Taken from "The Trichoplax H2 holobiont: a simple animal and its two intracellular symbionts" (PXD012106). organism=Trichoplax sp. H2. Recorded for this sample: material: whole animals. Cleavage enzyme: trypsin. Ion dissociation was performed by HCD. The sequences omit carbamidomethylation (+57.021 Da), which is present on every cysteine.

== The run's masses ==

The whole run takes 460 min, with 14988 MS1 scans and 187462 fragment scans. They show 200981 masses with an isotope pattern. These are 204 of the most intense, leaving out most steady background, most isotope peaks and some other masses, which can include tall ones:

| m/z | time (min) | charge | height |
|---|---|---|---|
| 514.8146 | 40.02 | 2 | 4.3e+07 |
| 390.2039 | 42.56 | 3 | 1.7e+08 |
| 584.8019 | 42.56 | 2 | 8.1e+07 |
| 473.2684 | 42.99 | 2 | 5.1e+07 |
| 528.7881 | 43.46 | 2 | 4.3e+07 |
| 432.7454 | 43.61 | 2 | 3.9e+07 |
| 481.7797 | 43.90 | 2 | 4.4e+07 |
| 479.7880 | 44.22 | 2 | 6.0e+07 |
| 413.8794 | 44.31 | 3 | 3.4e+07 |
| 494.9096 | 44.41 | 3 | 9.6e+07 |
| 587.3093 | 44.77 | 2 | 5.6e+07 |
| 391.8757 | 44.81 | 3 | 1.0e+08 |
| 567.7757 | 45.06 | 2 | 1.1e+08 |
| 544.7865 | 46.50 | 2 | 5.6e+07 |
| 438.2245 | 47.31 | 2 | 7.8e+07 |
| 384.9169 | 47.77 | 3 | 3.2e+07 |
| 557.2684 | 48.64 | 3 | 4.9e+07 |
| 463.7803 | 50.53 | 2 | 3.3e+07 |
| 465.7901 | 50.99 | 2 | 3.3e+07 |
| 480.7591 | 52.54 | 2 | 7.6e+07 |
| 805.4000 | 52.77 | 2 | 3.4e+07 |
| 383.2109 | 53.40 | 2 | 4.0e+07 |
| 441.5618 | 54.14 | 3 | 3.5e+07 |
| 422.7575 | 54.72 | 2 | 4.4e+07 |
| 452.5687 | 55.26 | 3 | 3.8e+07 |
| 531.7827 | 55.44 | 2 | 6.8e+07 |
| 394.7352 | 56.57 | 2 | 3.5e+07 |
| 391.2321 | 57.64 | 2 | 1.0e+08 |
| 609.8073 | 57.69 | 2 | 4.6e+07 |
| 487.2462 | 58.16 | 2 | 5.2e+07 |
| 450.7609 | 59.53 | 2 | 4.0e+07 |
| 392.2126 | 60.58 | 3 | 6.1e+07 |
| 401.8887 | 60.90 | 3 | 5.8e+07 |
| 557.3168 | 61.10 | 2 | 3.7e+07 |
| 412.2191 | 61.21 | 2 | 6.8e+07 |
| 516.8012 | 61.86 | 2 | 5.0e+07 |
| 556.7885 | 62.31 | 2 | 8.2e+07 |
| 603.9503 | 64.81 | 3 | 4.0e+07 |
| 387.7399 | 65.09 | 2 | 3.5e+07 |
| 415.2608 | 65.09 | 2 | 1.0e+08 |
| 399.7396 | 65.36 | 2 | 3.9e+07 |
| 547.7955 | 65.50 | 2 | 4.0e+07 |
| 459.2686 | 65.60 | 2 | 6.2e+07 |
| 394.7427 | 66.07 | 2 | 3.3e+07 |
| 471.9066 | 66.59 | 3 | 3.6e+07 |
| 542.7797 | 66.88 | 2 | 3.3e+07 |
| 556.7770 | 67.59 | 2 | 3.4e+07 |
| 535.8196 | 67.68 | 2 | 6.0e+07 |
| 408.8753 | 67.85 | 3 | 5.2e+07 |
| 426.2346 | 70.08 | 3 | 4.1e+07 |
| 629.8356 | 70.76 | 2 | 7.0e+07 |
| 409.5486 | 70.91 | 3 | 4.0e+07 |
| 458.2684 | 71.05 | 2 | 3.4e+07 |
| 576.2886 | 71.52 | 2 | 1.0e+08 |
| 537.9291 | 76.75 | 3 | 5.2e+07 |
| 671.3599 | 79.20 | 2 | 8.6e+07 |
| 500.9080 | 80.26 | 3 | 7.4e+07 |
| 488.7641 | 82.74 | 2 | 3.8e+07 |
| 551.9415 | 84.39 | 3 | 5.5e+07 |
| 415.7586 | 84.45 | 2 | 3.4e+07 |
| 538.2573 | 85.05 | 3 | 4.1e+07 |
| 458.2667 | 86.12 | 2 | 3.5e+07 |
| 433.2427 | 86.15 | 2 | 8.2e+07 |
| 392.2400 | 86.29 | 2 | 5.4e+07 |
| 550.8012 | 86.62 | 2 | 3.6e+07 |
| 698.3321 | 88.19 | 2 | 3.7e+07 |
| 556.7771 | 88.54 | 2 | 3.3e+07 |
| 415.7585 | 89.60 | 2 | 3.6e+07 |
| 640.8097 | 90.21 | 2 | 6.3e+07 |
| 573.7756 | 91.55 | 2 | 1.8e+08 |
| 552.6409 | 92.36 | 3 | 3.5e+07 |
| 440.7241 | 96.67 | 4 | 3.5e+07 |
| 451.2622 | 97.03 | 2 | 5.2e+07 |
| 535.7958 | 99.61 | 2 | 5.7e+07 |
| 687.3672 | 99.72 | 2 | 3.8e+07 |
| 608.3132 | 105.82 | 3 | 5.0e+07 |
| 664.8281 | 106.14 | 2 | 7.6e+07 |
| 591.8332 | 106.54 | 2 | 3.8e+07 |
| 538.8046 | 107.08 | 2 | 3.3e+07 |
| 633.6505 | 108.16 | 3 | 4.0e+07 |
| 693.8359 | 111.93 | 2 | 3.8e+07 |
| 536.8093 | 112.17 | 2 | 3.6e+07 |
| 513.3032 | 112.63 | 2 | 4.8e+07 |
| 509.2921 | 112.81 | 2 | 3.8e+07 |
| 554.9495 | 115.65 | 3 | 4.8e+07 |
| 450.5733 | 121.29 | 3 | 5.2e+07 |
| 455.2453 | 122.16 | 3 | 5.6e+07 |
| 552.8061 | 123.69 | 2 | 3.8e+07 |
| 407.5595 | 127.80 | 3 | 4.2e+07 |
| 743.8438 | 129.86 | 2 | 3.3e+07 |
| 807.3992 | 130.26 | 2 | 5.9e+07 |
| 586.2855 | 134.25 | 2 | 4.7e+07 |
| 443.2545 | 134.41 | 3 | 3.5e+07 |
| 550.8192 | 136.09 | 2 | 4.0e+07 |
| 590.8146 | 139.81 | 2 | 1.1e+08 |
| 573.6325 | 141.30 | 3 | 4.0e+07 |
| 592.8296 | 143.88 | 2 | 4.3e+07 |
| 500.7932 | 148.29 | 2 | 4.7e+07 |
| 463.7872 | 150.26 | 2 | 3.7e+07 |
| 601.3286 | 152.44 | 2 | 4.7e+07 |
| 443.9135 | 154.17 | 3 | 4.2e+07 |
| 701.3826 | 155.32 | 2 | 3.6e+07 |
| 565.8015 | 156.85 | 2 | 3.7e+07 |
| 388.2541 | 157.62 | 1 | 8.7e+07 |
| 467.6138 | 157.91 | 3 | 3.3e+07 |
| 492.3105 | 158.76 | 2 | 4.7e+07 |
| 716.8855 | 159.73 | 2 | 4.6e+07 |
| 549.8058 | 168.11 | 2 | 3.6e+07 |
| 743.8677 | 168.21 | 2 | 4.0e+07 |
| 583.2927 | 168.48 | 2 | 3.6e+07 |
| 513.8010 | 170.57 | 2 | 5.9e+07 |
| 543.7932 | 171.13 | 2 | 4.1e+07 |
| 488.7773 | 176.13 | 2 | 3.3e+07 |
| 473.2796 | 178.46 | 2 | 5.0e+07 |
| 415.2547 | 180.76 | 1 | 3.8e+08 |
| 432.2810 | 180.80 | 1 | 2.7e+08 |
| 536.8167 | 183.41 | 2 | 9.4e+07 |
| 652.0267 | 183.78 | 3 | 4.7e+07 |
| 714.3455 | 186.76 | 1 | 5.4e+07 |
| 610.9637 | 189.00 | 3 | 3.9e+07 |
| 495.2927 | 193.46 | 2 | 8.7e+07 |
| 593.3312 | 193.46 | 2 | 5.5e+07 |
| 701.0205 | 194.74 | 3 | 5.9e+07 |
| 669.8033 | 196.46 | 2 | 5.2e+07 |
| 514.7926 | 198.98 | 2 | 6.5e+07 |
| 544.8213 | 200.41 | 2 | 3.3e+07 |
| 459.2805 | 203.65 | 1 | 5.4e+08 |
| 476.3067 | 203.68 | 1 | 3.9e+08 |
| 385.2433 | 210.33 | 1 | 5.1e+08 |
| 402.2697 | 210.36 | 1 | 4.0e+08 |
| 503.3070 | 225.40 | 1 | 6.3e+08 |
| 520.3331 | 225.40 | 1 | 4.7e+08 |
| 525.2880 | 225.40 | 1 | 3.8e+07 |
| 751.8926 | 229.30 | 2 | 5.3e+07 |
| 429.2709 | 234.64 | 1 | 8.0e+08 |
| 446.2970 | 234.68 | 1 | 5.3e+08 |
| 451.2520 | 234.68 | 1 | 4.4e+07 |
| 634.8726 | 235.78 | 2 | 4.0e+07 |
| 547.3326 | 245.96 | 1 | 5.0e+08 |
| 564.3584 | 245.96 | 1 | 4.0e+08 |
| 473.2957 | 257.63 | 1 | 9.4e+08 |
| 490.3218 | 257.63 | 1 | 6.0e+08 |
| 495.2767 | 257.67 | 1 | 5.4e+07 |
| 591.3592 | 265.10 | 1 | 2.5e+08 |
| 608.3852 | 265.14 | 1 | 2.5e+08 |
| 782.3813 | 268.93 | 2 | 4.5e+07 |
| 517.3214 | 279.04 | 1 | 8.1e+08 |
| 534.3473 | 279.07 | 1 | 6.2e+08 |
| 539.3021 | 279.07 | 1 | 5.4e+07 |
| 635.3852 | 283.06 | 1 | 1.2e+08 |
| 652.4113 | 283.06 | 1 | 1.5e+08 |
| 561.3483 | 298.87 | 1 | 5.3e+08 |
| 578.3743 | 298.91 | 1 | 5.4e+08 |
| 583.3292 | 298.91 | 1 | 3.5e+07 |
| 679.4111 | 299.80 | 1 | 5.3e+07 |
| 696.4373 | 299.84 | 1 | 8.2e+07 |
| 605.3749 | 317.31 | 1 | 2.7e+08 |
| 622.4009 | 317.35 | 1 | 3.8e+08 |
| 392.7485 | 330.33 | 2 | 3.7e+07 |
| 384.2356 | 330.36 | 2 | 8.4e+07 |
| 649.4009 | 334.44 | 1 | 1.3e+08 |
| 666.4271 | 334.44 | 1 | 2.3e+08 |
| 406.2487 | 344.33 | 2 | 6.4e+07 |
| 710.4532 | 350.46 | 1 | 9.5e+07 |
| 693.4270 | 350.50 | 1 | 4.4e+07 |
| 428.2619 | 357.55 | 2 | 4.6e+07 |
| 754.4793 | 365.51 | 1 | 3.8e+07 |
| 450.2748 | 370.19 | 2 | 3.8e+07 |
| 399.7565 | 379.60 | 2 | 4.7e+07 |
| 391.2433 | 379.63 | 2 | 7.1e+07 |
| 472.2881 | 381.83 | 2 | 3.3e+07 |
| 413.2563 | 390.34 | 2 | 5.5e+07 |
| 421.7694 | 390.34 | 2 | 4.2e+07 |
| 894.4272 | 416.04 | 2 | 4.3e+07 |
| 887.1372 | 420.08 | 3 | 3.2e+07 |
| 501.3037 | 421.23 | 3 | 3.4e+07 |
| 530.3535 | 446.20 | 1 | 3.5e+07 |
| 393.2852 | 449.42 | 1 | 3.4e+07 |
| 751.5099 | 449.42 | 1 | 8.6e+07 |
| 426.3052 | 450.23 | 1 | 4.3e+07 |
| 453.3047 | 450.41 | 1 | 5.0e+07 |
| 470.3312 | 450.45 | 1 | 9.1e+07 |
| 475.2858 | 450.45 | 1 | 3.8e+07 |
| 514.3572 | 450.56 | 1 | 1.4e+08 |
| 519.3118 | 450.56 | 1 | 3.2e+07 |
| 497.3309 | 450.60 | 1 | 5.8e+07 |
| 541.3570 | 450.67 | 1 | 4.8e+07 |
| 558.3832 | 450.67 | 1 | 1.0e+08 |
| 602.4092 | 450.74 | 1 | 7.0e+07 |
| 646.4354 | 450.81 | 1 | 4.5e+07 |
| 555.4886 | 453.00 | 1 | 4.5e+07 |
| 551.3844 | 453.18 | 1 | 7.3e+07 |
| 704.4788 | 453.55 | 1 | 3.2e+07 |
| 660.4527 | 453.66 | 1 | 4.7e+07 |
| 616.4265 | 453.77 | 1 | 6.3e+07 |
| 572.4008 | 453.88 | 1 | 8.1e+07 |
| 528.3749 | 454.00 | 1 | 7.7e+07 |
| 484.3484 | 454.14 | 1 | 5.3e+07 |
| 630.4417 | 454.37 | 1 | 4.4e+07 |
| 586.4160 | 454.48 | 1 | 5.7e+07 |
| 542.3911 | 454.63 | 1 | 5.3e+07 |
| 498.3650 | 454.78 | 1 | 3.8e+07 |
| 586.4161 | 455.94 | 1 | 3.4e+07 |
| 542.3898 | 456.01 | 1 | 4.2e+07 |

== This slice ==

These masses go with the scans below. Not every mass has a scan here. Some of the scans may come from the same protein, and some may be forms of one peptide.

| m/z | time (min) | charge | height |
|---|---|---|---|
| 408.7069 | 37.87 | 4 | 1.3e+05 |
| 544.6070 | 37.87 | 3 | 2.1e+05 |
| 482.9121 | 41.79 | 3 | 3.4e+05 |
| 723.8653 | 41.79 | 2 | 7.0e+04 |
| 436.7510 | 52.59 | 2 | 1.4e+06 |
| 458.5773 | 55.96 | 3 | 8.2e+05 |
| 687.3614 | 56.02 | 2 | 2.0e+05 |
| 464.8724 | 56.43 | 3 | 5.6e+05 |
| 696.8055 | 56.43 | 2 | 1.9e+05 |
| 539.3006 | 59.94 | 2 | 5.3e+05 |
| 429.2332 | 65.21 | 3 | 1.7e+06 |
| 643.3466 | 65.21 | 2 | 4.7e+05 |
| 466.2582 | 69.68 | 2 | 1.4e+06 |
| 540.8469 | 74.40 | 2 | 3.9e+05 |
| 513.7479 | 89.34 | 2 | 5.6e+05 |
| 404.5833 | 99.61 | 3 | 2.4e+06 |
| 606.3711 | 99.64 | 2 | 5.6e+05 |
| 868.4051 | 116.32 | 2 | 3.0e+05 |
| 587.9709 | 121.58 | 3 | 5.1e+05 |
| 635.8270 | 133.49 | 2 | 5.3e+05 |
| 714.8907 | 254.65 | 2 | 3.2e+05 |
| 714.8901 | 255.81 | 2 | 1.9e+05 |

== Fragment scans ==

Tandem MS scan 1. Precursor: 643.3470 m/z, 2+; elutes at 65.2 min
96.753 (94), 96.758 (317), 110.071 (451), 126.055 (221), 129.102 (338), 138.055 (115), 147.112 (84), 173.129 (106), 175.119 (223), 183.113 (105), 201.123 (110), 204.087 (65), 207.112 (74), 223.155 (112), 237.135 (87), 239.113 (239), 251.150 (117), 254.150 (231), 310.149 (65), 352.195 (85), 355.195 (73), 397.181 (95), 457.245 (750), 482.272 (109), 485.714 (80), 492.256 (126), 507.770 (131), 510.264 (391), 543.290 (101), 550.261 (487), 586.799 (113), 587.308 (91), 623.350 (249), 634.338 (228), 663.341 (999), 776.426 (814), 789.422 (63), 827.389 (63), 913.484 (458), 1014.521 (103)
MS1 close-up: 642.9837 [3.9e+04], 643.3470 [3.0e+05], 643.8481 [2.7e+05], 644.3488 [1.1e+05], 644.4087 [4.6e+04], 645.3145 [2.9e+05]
Labelled peaks: 175.119: y_1+ | 550.261: y_5+ | 663.341: y_6+ | 776.426: y_7+ | 913.484: y_8+ | 457.245: y_8++ | 507.770: y_9++ | 543.290: y_10++ | 586.799: y_11++ | 201.123: b_2+ | 510.264: b_5+ | 623.350: b_6+ | 183.113: b_2-H2O+ | 254.150: b_3-H2O+ | 355.195: b_4-H2O+ | 492.256: b_5-H2O+ | 173.129: a_2+ | 482.272: a_5+ | 634.338: parent-H2O++ | 223.155: internal HI-CO | 239.113: internal TH | 251.150: internal HI | 310.149: internal ATH | 352.195: internal THI | 397.181: internal SATH | 110.071: H immonium
What it could be:
1. ISATHIISNSSR: 99%

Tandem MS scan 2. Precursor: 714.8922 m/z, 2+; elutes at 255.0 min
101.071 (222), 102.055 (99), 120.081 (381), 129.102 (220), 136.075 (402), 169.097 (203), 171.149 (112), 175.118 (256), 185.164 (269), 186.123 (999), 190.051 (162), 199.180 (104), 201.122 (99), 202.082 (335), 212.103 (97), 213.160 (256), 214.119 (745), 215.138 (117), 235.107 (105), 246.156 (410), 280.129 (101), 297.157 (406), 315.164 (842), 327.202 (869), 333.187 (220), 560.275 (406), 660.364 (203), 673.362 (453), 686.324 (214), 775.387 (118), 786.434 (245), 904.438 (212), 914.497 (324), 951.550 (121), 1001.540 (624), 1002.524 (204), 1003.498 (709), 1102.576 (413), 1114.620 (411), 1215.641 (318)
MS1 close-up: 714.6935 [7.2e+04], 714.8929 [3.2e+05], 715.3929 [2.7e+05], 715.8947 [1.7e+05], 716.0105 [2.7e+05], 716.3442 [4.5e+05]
Labelled peaks: 175.118: y_1+ | 246.156: y_2+ | 560.275: y_5+ | 673.362: y_6+ | 786.434: y_7+ | 914.497: y_8+ | 1001.540: y_9+ | 1114.620: y_10+ | 202.082: b_2+ | 315.164: b_3+ | 297.157: b_3-H2O+ | 101.071: Q immonium
What it could be:
1. NSILSQILAQDAR: 99%

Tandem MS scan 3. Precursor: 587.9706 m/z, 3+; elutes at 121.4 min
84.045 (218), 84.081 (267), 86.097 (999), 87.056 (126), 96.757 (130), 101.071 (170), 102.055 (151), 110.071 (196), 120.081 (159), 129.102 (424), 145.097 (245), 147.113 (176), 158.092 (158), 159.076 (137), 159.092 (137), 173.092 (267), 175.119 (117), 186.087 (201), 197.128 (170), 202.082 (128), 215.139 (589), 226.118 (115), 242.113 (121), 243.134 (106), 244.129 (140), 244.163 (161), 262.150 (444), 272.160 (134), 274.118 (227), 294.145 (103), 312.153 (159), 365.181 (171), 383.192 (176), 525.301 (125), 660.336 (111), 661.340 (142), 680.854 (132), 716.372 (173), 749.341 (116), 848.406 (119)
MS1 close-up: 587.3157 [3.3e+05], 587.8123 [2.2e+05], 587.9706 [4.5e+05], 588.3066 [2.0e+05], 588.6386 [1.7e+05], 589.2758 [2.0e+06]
Labelled peaks: 175.119: y_1+ | 262.150: y_2+ | 749.341: y_6+ | 848.406: y_7+ | 680.854: y_13++ | 716.372: y_14++ | 159.076: b_2+ | 158.092: y_1-NH3+ | 242.113: b_3-H2O+ | 226.118: internal TAA-H2O | 244.129: internal TAA | 272.160: internal GLT | 84.045: E-H2O immonium | 84.081: K-NH3 immonium | 86.097: L/I immonium | 102.055: E immonium
What it could be:
1. ASTAAGLTAAVVKDEDSR: 90%

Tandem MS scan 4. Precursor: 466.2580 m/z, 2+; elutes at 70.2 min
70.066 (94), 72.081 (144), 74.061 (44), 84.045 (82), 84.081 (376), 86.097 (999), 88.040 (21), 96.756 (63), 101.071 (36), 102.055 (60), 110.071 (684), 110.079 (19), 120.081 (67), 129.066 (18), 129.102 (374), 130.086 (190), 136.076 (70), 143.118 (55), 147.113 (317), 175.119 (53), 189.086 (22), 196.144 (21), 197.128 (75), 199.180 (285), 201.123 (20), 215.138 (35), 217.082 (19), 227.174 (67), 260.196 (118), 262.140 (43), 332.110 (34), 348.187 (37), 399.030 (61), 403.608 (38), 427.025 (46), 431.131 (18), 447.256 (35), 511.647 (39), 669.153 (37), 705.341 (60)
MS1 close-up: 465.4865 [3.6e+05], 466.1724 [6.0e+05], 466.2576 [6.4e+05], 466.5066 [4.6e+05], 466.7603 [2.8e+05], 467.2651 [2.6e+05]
Labelled peaks: 147.113: y_1+ | 348.187: y_3+ | 447.256: y_4+ | 705.341: y_6+ | 227.174: b_2+ | 129.102: y_1-H2O+ | 130.086: y_1-NH3+ | 199.180: a_2+ | 72.081: V immonium | 84.045: E-H2O immonium | 84.081: K-NH3 immonium | 86.097: L/I immonium | 102.055: E immonium
What it could be:
1. LLEEVNSK: 95%

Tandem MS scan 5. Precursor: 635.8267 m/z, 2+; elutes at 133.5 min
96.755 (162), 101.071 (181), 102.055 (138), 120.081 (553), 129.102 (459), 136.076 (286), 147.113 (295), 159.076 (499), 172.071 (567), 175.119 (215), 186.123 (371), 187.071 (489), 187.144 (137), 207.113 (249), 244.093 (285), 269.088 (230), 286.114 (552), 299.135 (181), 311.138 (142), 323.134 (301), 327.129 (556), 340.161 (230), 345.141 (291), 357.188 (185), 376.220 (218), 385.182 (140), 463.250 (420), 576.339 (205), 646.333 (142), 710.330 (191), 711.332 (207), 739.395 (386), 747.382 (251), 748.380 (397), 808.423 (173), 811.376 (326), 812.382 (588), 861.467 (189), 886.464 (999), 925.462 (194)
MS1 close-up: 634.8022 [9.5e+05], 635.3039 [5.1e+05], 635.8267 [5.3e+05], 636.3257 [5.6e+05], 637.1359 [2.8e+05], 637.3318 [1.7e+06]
Labelled peaks: 147.113: y_1+ | 376.220: y_3+ | 463.250: y_4+ | 576.339: y_5+ | 739.395: y_6+ | 886.464: y_7+ | 172.071: b_2+ | 286.114: b_3+ | 385.182: b_4+ | 129.102: y_1-H2O+ | 269.088: b_3-NH3+ | 357.188: a_4+ | 101.071: Q immonium | 120.081: F immonium | 136.076: Y immonium
What it could be:
1. GNNVFYISTQK: 99%
Probably mixed in: DAGTITGMTVM(ox)R/2 at m/z 634.80, with 175.119: y_1+ | 187.071: b_2+ | 244.093: b_3+ | 345.141: b_4+ | 710.330: y_6+ | 811.376: y_7+

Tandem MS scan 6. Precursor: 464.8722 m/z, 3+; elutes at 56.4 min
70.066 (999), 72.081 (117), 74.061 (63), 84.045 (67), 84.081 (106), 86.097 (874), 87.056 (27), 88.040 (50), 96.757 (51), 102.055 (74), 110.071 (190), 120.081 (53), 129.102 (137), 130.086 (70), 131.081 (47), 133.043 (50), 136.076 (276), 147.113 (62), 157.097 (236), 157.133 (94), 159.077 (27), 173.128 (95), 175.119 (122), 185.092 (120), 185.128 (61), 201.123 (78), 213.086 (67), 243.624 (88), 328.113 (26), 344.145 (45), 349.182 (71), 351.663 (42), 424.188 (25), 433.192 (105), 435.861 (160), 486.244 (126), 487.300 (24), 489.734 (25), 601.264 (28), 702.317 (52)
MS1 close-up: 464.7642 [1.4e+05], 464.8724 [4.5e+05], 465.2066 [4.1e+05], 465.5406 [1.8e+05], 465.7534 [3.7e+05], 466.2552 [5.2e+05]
Labelled peaks: 175.119: y_1+ | 349.182: y_3+ | 486.244: y_4+ | 243.624: y_4++ | 601.264: y_5+ | 702.317: y_6+ | 351.663: y_6++ | 433.192: y_7++ | 489.734: y_8++ | 435.861: y_11+++ | 185.092: b_2+ | 424.188: y_7-H2O++ | 157.097: a_2+ | 213.086: internal PD | 328.113: internal PDD | 344.145: internal DDL | 70.066: P immonium | 74.061: T immonium | 86.097: L/I immonium | 88.040: D immonium | 110.071: H immonium | 136.076: Y immonium
What it could be:
1. SPDDLYTDHSSR: 99%

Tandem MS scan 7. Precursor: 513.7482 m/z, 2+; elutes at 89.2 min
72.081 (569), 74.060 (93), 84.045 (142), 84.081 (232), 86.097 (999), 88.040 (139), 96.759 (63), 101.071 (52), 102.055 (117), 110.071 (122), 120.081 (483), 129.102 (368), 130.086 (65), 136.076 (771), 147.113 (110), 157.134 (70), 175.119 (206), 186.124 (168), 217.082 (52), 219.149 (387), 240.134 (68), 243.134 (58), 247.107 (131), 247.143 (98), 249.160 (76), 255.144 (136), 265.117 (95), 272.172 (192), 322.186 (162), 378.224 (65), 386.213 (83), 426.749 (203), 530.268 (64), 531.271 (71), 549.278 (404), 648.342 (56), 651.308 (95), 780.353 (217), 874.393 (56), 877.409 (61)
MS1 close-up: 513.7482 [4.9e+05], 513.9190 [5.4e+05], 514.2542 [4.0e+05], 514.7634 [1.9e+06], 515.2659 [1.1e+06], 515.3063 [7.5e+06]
Labelled peaks: 175.119: y_1+ | 272.172: y_2+ | 651.308: y_5+ | 780.353: y_6+ | 247.143: b_2+ | 255.144: y_2-NH3+ | 219.149: a_2+ | 72.081: V immonium | 84.045: E-H2O immonium | 102.055: E immonium | 120.081: F immonium | 136.076: Y immonium
What it could be:
1. FVEEYSPR: 99%

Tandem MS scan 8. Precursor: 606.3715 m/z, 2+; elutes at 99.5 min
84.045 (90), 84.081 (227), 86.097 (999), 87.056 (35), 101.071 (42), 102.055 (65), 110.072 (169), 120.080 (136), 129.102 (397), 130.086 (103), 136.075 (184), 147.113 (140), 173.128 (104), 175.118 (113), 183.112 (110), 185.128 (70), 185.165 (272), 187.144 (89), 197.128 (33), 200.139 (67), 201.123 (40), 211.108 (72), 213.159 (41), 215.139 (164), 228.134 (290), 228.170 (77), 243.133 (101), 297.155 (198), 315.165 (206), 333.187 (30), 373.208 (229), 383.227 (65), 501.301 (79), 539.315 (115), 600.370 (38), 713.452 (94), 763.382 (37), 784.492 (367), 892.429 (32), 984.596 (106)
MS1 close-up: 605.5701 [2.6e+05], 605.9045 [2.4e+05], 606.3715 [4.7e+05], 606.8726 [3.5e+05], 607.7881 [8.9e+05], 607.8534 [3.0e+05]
Labelled peaks: 147.113: y_1+ | 373.208: y_3+ | 501.301: y_4+ | 600.370: y_5+ | 713.452: y_6+ | 784.492: y_7+ | 228.134: b_2+ | 315.165: b_3+ | 129.102: y_1-H2O+ | 130.086: y_1-NH3+ | 211.108: b_2-NH3+ | 297.155: b_3-H2O+ | 200.139: a_2+ | 173.128: internal SI-CO | 183.112: internal SI-H2O | 185.128: internal IA | 185.165: internal LV-CO | 201.123: internal SI | 213.159: internal LV | 228.170: internal VK | 84.045: E-H2O immonium | 84.081: K-NH3 immonium | 86.097: L/I immonium | 87.056: N immonium | 102.055: E immonium
What it could be:
1. LNSIALVKPEK: 99%

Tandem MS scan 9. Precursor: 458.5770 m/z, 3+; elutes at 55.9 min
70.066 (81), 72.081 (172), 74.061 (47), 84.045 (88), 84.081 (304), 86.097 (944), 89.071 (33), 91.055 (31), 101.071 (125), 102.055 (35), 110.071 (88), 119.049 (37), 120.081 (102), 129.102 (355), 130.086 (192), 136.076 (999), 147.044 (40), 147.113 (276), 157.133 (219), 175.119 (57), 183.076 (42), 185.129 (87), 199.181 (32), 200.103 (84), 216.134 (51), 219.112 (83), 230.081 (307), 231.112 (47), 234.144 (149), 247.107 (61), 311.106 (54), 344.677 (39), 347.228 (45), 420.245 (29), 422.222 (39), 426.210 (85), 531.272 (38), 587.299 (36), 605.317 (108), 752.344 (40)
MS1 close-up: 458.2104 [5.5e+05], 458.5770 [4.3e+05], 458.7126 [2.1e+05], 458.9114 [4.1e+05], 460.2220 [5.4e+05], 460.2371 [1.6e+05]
Labelled peaks: 147.113: y_1+ | 74.061: y_1++ | 420.245: y_4+ | 422.222: y_8++ | 531.272: y_10++ | 185.129: b_2+ | 129.102: y_1-H2O+ | 130.086: y_1-NH3+ | 157.133: a_2+ | 72.081: V immonium | 84.045: Q-NH3 immonium | 84.081: K-NH3 immonium | 86.097: L/I immonium | 101.071: Q immonium | 110.071: H immonium | 120.081: F immonium
What it could be:
1. LAQFAGTHQSSVK: 90%

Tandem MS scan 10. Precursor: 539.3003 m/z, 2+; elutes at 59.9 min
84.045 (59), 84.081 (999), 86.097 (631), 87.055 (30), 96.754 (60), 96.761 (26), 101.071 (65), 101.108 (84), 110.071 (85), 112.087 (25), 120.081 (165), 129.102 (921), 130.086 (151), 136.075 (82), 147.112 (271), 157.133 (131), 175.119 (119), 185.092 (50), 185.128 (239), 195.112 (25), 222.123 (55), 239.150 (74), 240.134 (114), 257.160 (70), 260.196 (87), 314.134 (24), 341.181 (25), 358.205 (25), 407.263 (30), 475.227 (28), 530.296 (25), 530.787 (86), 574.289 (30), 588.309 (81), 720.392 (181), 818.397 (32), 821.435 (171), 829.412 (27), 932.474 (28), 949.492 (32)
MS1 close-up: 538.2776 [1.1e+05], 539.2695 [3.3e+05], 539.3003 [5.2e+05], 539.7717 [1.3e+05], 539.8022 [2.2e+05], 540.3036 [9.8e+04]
Labelled peaks: 147.112: y_1+ | 260.196: y_2+ | 407.263: y_3+ | 720.392: y_6+ | 821.435: y_7+ | 949.492: y_8+ | 257.160: b_2+ | 358.205: b_3+ | 818.397: b_7+ | 129.102: y_1-H2O+ | 130.086: y_1-NH3+ | 932.474: y_8-NH3+ | 239.150: b_2-H2O+ | 240.134: b_2-NH3+ | 341.181: b_3-NH3+ | 101.108: a_1+ | 530.296: parent-H2O++ | 530.787: parent-NH3++ | 185.092: internal PS | 314.134: internal PSE | 84.045: E-H2O immonium | 84.081: K-NH3 immonium | 86.097: L/I immonium | 101.071: Q immonium | 120.081: F immonium
What it could be:
1. KQTPSEFLK: 99%

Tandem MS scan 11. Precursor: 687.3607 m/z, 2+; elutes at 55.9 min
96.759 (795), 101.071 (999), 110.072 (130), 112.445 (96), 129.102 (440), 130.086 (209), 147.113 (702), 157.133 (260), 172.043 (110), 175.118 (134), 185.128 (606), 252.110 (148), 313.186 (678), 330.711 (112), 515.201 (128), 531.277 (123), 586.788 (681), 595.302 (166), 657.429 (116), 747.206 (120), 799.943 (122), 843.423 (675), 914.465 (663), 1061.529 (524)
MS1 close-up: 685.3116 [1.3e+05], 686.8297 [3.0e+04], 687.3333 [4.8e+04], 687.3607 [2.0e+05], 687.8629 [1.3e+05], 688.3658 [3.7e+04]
Same neutral mass as scan 9, at another charge and at about the same time. Shared peaks include that scan's b_2+, y_1+ and y_10++.
Labelled peaks: 147.113: y_1+ | 843.423: y_8+ | 914.465: y_9+ | 1061.529: y_10+ | 531.277: y_10++ | 595.302: y_11++ | 185.128: b_2+ | 313.186: b_3+ | 129.102: y_1-H2O+ | 130.086: y_1-NH3+ | 586.788: y_11-NH3++ | 157.133: a_2+ | 101.071: Q immonium | 110.072: H immonium
What it could be:
1. LAQFAGTHQSSVK: 90%

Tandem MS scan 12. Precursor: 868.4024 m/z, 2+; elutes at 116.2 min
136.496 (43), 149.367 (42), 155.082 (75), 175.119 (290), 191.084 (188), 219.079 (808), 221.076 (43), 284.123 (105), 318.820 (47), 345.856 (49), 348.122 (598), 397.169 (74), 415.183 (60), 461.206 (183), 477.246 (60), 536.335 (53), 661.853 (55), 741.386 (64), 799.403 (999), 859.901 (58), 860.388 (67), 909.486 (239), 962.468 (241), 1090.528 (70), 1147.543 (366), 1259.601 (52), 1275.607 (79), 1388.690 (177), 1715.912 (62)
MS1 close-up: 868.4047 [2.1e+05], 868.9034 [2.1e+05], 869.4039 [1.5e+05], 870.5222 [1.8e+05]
Labelled peaks: 175.119: y_1+ | 799.403: y_7+ | 962.468: y_8+ | 1090.528: y_9+ | 1147.543: y_10+ | 1275.607: y_11+ | 1388.690: y_12+ | 219.079: b_2+ | 348.122: b_3+ | 461.206: b_4+ | 155.082: b_2-CH4SO+ | 284.123: b_3-CH4SO+ | 191.084: a_2+ | 859.901: parent-NH3++
What it could be:
1. M(ox)AELQGQYPQGNLDR: 90%

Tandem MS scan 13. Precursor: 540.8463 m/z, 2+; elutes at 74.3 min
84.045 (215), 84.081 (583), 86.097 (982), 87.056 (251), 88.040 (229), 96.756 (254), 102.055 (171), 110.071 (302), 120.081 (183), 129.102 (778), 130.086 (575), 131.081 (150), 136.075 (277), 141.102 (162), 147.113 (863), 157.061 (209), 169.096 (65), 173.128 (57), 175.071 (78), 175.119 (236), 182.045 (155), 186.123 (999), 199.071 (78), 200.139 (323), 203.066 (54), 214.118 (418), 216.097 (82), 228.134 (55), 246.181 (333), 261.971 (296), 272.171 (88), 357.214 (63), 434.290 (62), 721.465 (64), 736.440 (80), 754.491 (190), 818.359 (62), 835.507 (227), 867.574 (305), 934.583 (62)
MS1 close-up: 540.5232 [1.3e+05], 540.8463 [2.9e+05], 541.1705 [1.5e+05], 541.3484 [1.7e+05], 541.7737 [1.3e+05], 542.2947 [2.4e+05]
Labelled peaks: 147.113: y_1+ | 246.181: y_2+ | 754.491: y_7+ | 867.574: y_8+ | 434.290: y_8++ | 214.118: b_2+ | 736.440: b_7+ | 835.507: b_8+ | 934.583: b_9+ | 129.102: y_1-H2O+ | 130.086: y_1-NH3+ | 87.056: a_1+ | 186.123: a_2+ | 84.081: K-NH3 immonium | 86.097: L/I immonium
What it could be:
1. NVIGRPVVVK: 99%

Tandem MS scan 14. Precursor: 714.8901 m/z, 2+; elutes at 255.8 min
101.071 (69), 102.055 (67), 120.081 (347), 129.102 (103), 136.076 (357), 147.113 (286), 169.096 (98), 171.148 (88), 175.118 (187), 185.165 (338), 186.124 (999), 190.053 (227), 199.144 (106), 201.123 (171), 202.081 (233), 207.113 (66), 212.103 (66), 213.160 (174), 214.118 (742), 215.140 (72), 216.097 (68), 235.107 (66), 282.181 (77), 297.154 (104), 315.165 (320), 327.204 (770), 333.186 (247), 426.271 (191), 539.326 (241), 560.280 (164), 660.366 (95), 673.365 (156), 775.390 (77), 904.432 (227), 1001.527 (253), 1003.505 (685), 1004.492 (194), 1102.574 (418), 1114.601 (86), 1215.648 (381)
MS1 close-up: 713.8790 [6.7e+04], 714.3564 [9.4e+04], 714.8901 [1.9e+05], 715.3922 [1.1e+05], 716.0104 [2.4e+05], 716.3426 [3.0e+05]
Same precursor as scan 2. The peaks in common include that scan's b_2+, b_3+, y_1+, y_5+, y_6+, y_9+ and y_10+.
Labelled peaks: 175.118: y_1+ | 560.280: y_5+ | 673.365: y_6+ | 1001.527: y_9+ | 1114.601: y_10+ | 202.081: b_2+ | 315.165: b_3+ | 297.154: b_3-H2O+ | 101.071: Q immonium
What it could be:
1. NSILSQILAQDAR: 90%

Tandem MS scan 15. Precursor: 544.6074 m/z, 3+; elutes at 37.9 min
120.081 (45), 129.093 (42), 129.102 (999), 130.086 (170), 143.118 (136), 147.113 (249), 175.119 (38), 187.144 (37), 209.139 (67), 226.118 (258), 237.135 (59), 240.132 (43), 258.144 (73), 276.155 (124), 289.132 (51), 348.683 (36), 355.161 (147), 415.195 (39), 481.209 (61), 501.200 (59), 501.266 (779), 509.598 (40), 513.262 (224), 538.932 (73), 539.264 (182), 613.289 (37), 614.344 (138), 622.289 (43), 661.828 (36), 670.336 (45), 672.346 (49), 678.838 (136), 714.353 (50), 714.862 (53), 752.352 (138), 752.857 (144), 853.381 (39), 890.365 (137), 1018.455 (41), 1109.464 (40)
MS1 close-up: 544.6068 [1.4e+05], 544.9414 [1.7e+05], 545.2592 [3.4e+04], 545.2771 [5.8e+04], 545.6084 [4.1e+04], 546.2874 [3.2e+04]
Labelled peaks: 147.113: y_1+ | 276.155: y_2+ | 501.266: y_4+ | 614.344: y_5+ | 672.346: y_11++ | 752.352: y_12++ | 289.132: b_2+ | 890.365: b_7+ | 1018.455: b_8+ | 678.838: b_11++ | 129.102: y_1-H2O+ | 130.086: y_1-NH3+ | 258.144: y_2-H2O+ | 538.932: parent-NH3+++ | 226.118: internal PQ | 355.161: internal PQE | 752.857: y_12++ 13C
What it could be:
1. KCTQEQDKIPQEK: 99%

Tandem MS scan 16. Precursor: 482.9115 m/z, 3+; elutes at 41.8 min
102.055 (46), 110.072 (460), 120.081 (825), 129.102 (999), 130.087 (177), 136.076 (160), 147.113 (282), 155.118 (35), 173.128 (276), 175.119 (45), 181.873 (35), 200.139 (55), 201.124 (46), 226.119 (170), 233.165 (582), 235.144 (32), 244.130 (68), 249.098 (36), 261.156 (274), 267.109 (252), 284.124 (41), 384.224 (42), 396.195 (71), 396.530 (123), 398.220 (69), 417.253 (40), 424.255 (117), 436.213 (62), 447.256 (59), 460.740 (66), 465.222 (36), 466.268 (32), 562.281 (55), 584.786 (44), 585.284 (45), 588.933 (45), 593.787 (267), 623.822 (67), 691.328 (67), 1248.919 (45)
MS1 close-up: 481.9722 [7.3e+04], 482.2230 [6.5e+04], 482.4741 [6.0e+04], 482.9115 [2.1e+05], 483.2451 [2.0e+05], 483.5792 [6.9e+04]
Labelled peaks: 147.113: y_1+ | 447.256: y_4+ | 562.281: y_5+ | 691.328: y_6+ | 460.740: y_8++ | 396.195: y_10+++ | 261.156: b_2+ | 398.220: b_3+ | 593.787: b_10++ | 129.102: y_1-H2O+ | 130.087: y_1-NH3+ | 244.130: y_2-NH3+ | 584.786: b_10-H2O++ | 585.284: b_10-NH3++ | 233.165: a_2+ | 249.098: internal HE-H2O | 267.109: internal HE | 102.055: E immonium | 110.072: H immonium | 120.081: F immonium
What it could be:
1. FIHETKEDSVNK: 99%

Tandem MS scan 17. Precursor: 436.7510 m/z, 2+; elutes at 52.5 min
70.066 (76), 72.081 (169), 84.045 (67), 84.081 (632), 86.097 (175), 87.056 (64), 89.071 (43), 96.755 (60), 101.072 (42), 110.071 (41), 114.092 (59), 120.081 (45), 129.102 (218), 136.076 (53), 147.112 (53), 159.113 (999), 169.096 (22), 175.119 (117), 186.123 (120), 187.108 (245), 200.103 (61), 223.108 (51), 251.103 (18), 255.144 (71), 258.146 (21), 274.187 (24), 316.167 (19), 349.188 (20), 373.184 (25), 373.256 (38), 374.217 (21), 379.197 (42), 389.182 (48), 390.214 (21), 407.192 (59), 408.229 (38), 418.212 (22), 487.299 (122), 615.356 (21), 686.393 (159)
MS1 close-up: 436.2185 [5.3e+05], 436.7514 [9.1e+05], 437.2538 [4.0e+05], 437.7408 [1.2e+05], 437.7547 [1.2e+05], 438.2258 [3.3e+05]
Labelled peaks: 175.119: y_1+ | 274.187: y_2+ | 373.256: y_3+ | 487.299: y_4+ | 615.356: y_5+ | 686.393: y_6+ | 187.108: b_2+ | 258.146: b_3+ | 169.096: b_2-H2O+ | 159.113: a_2+ | 200.103: internal AQ | 72.081: V immonium | 84.045: Q-NH3 immonium | 87.056: N immonium | 101.072: Q immonium
What it could be:
1. SVAQNVVR: 99%

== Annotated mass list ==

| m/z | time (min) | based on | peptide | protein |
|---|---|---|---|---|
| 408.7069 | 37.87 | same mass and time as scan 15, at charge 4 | KCTQEQDKIPQEK | DNA replication licensing factor MCM6 (B3S8M6) |
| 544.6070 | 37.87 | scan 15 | KCTQEQDKIPQEK | DNA replication licensing factor MCM6 (B3S8M6) |
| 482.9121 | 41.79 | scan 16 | FIHETKEDSVNK | Dymeclin (B3RI35) |
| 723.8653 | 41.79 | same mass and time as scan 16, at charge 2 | FIHETKEDSVNK | Dymeclin (B3RI35) |
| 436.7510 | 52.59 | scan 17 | SVAQNVVR | Dymeclin (B3RI35) |
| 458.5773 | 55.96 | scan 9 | LAQFAGTHQSSVK | Methyltransferase domain-containing protein (B3SAP4) |
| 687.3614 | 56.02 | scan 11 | LAQFAGTHQSSVK | Methyltransferase domain-containing protein (B3SAP4) |
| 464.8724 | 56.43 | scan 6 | SPDDLYTDHSSR | Methyltransferase domain-containing protein (B3SAP4) |
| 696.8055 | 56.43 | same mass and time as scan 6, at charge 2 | SPDDLYTDHSSR | Methyltransferase domain-containing protein (B3SAP4) |
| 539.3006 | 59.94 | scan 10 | KQTPSEFLK | U6 snRNA-associated Sm-like protein LSm6 (B3SA11) |
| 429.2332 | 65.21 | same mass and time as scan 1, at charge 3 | ISATHIISNSSR | Methyltransferase domain-containing protein (B3SAP4) |
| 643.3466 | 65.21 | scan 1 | ISATHIISNSSR | Methyltransferase domain-containing protein (B3SAP4) |
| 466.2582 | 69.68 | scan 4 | LLEEVNSK | Programmed cell death protein 5 (B3RV51) |
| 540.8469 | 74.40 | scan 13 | NVIGRPVVVK | U6 snRNA-associated Sm-like protein LSm6 (B3SA11) |
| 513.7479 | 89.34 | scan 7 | FVEEYSPR | DNA replication licensing factor MCM6 (B3S8M6) |
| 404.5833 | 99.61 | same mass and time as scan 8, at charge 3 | LNSIALVKPEK | Programmed cell death protein 5 (B3RV51) |
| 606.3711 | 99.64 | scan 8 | LNSIALVKPEK | Programmed cell death protein 5 (B3RV51) |
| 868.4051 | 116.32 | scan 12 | M(ox)AELQGQYPQGNLDR | Programmed cell death protein 5 (B3RV51) |
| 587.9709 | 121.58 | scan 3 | ASTAAGLTAAVVKDEDSR | DNA replication licensing factor MCM6 (B3S8M6) |
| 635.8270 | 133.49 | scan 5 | GNNVFYISTQK | U6 snRNA-associated Sm-like protein LSm6 (B3SA11) |
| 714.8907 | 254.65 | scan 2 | NSILSQILAQDAR | Programmed cell death protein 5 (B3RV51) |
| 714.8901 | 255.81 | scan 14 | NSILSQILAQDAR | Programmed cell death protein 5 (B3RV51) |

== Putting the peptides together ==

- Scans 1, 6, 9 and 11: 3 peptides of Methyltransferase domain-containing protein (TRIADDRAFT_61331, B3SAP4, Trichoplax adhaerens). These scans cover residues 88-100, 235-246 and 303-314 of its 368 residues.
- Scans 2, 4, 8, 12 and 14: 4 peptides of Programmed cell death protein 5 (TRIADDRAFT_55528, B3RV51, Trichoplax adhaerens). These scans cover residues 14-28, 74-86, 89-99 and 128-135 of its 148 residues.
- Scans 3, 7 and 15: 3 peptides of DNA replication licensing factor MCM6 (TRIADDRAFT_31010, B3S8M6, Trichoplax adhaerens). These scans cover residues 90-102, 402-409 and 417-434 of its 806 residues.
- Scans 5, 10 and 13: 3 peptides of U6 snRNA-associated Sm-like protein LSm6 (TRIADDRAFT_31943, B3SA11, Trichoplax adhaerens). These scans cover residues 4-22 and 66-76 of its 79 residues.
- Scans 16 and 17: 2 peptides of Dymeclin (TRIADDRAFT_52367, B3RI35, Trichoplax adhaerens). These scans cover residues 46-57 and 144-151 of its 583 residues.